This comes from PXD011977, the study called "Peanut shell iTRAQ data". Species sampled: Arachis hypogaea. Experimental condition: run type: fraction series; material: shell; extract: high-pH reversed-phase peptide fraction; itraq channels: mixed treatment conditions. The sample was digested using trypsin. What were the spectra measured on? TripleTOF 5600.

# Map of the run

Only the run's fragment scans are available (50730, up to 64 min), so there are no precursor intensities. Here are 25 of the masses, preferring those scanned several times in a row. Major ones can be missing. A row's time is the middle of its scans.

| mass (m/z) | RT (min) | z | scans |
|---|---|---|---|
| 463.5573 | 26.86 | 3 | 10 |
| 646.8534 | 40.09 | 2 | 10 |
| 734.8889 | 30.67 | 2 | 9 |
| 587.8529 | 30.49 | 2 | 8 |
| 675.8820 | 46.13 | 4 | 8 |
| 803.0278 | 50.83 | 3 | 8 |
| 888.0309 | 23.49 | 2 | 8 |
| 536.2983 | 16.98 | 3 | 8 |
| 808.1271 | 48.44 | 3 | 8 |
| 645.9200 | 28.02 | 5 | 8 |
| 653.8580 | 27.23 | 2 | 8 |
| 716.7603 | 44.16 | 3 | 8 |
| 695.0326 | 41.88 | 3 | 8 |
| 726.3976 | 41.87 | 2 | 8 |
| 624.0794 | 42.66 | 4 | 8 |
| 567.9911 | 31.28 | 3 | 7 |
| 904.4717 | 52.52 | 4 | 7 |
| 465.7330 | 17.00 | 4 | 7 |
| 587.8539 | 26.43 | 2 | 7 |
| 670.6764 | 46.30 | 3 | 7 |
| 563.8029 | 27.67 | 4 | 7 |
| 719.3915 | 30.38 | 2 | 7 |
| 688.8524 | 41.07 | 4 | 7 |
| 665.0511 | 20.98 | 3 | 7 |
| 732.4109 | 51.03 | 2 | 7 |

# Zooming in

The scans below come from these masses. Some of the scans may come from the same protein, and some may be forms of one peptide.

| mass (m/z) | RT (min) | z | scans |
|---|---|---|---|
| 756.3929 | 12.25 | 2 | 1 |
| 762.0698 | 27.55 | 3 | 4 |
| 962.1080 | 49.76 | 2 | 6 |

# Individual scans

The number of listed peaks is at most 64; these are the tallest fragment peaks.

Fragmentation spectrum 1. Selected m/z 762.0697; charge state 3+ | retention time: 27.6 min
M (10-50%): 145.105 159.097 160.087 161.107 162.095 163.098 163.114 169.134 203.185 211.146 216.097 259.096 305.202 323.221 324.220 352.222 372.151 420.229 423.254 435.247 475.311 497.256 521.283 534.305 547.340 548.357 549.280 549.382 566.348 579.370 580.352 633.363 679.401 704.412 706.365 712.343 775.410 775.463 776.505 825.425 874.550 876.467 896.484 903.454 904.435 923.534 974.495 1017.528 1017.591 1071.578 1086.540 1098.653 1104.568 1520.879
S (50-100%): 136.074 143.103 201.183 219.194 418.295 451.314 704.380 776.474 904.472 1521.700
Labelled peaks: [(451.314, "y1"), (580.352, "y2"), (776.474, "y4"), (923.534, "y5"), (418.295, "b1"), (475.311, "b2"), (704.380, "b4"), (775.410, "b5"), (904.472, "b6"), (1017.528, "b7"), (1104.568, "b8"), (1086.540, "b8-H2O"), (876.467, "a6")]
Top hit: (itraq8)-LGNDAEISQEFPVEK(itraq8)
Confidence: firm, 99%

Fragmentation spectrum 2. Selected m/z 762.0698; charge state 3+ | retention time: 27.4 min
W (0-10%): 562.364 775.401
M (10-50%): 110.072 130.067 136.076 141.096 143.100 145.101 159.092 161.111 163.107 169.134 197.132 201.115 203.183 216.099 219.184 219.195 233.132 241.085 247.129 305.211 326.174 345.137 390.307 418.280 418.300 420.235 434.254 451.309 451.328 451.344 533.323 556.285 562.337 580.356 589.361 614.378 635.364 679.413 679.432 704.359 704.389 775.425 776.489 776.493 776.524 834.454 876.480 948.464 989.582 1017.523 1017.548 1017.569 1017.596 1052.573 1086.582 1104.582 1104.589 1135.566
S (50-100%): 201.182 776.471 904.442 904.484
Same precursor as scan 1 and at about the same time. Recurring here: that scan's b1, b4, b5, b6, b7, b8, y2 and y4.
Labelled peaks: [(580.356, "y2"), (679.432, "y3"), (776.489, "y4"), (1052.573, "y6"), (418.300, "b1"), (589.361, "b3"), (704.389, "b4"), (775.425, "b5"), (904.484, "b6"), (1017.548, "b7"), (1104.582, "b8"), (1086.582, "b8-H2O"), (390.307, "a1"), (305.211, "intact tag")]
Top hit: (itraq8)-LGNDAEISQEFPVEK(itraq8)
Confidence: firm, 99%

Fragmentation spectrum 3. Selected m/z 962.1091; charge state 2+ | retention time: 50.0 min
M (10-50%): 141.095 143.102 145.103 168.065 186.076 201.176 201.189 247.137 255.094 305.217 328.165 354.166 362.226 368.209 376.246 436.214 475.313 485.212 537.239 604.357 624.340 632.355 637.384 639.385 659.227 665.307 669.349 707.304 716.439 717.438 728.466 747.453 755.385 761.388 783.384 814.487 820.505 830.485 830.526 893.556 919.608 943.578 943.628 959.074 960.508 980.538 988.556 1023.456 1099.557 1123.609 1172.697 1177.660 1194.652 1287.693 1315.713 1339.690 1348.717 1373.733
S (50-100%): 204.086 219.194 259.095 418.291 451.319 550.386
Labelled peaks: [(451.319, "y1"), (550.386, "y2"), (893.556, "y5"), (475.313, "b2"), (604.357, "b3"), (717.438, "b4"), (830.526, "b5"), (943.628, "b6"), (716.439, "y10-NH3^2")]
Top hit: (itraq8)-GIELILSTEIVK(itraq8)
Confidence: firm, 99%

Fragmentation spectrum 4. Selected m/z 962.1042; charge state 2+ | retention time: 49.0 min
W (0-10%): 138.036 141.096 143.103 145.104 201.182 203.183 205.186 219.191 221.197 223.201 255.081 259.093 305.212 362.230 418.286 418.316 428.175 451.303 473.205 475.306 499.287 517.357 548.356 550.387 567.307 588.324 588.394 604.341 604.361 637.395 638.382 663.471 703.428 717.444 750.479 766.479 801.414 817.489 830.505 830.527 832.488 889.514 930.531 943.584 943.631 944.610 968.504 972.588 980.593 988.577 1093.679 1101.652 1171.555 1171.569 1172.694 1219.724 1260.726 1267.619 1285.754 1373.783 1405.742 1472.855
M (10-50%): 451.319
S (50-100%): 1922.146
The same precursor as scan 3. The peaks in common include scan 3's b3, b4, b5, y1 and y2.
Labelled peaks: [(451.319, "y1"), (550.387, "y2"), (663.471, "y3"), (980.593, "y6"), (1093.679, "y7"), (362.230, "b1"), (604.361, "b3"), (717.444, "b4"), (830.527, "b5"), (1260.726, "b9"), (305.212, "intact tag")]
Top hit: (itraq8)-GIELILSTEIVK(itraq8)
Confidence: firm, 99%

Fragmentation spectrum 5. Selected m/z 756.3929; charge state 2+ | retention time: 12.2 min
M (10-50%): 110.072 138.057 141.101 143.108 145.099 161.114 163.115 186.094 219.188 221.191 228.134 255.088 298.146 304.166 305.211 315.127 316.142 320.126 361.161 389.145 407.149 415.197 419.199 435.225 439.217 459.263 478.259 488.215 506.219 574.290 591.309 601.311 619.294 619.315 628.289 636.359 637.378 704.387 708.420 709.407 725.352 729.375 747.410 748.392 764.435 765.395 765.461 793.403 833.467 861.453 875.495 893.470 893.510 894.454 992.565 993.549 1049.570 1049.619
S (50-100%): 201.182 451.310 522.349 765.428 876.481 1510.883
Labelled peaks: [(451.310, "y1"), (522.349, "y2"), (637.378, "y3"), (708.420, "y4"), (765.428, "y5"), (893.510, "y6"), (992.565, "y7"), (1049.570, "y8"), (316.142, "b3"), (619.315, "b6"), (875.495, "y6-H2O"), (876.481, "y6-NH3"), (591.309, "a6"), (747.410, "precursor-H2O^2"), (304.166, "internal-FGV"), (315.127, "internal-GADA"), (305.211, "intact tag")]
Top hit: LSDFGVQGADAK(itraq8)
Confidence: firm, 99%

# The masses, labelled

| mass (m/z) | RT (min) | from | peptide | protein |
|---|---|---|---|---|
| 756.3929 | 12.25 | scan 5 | LSDFGVQGADAK(itraq8) | monodehydroascorbate reductase (NADH) (A0A445E7N6) |
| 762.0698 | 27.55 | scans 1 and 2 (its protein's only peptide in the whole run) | (itraq8)-LGNDAEISQEFPVEK(itraq8) | DUF642 domain-containing protein (A0A444WWS2) (rests on one peptide) |
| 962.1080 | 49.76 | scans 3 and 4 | (itraq8)-GIELILSTEIVK(itraq8) | monodehydroascorbate reductase (NADH) (A0A445E7N6) |

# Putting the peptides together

- Scans 3, 4 and 5: 2 peptides of monodehydroascorbate reductase (NADH) (Ahy_A02g005596, A0A445E7N6). These scans cover residues 85-96 and 128-139 of its 433 residues.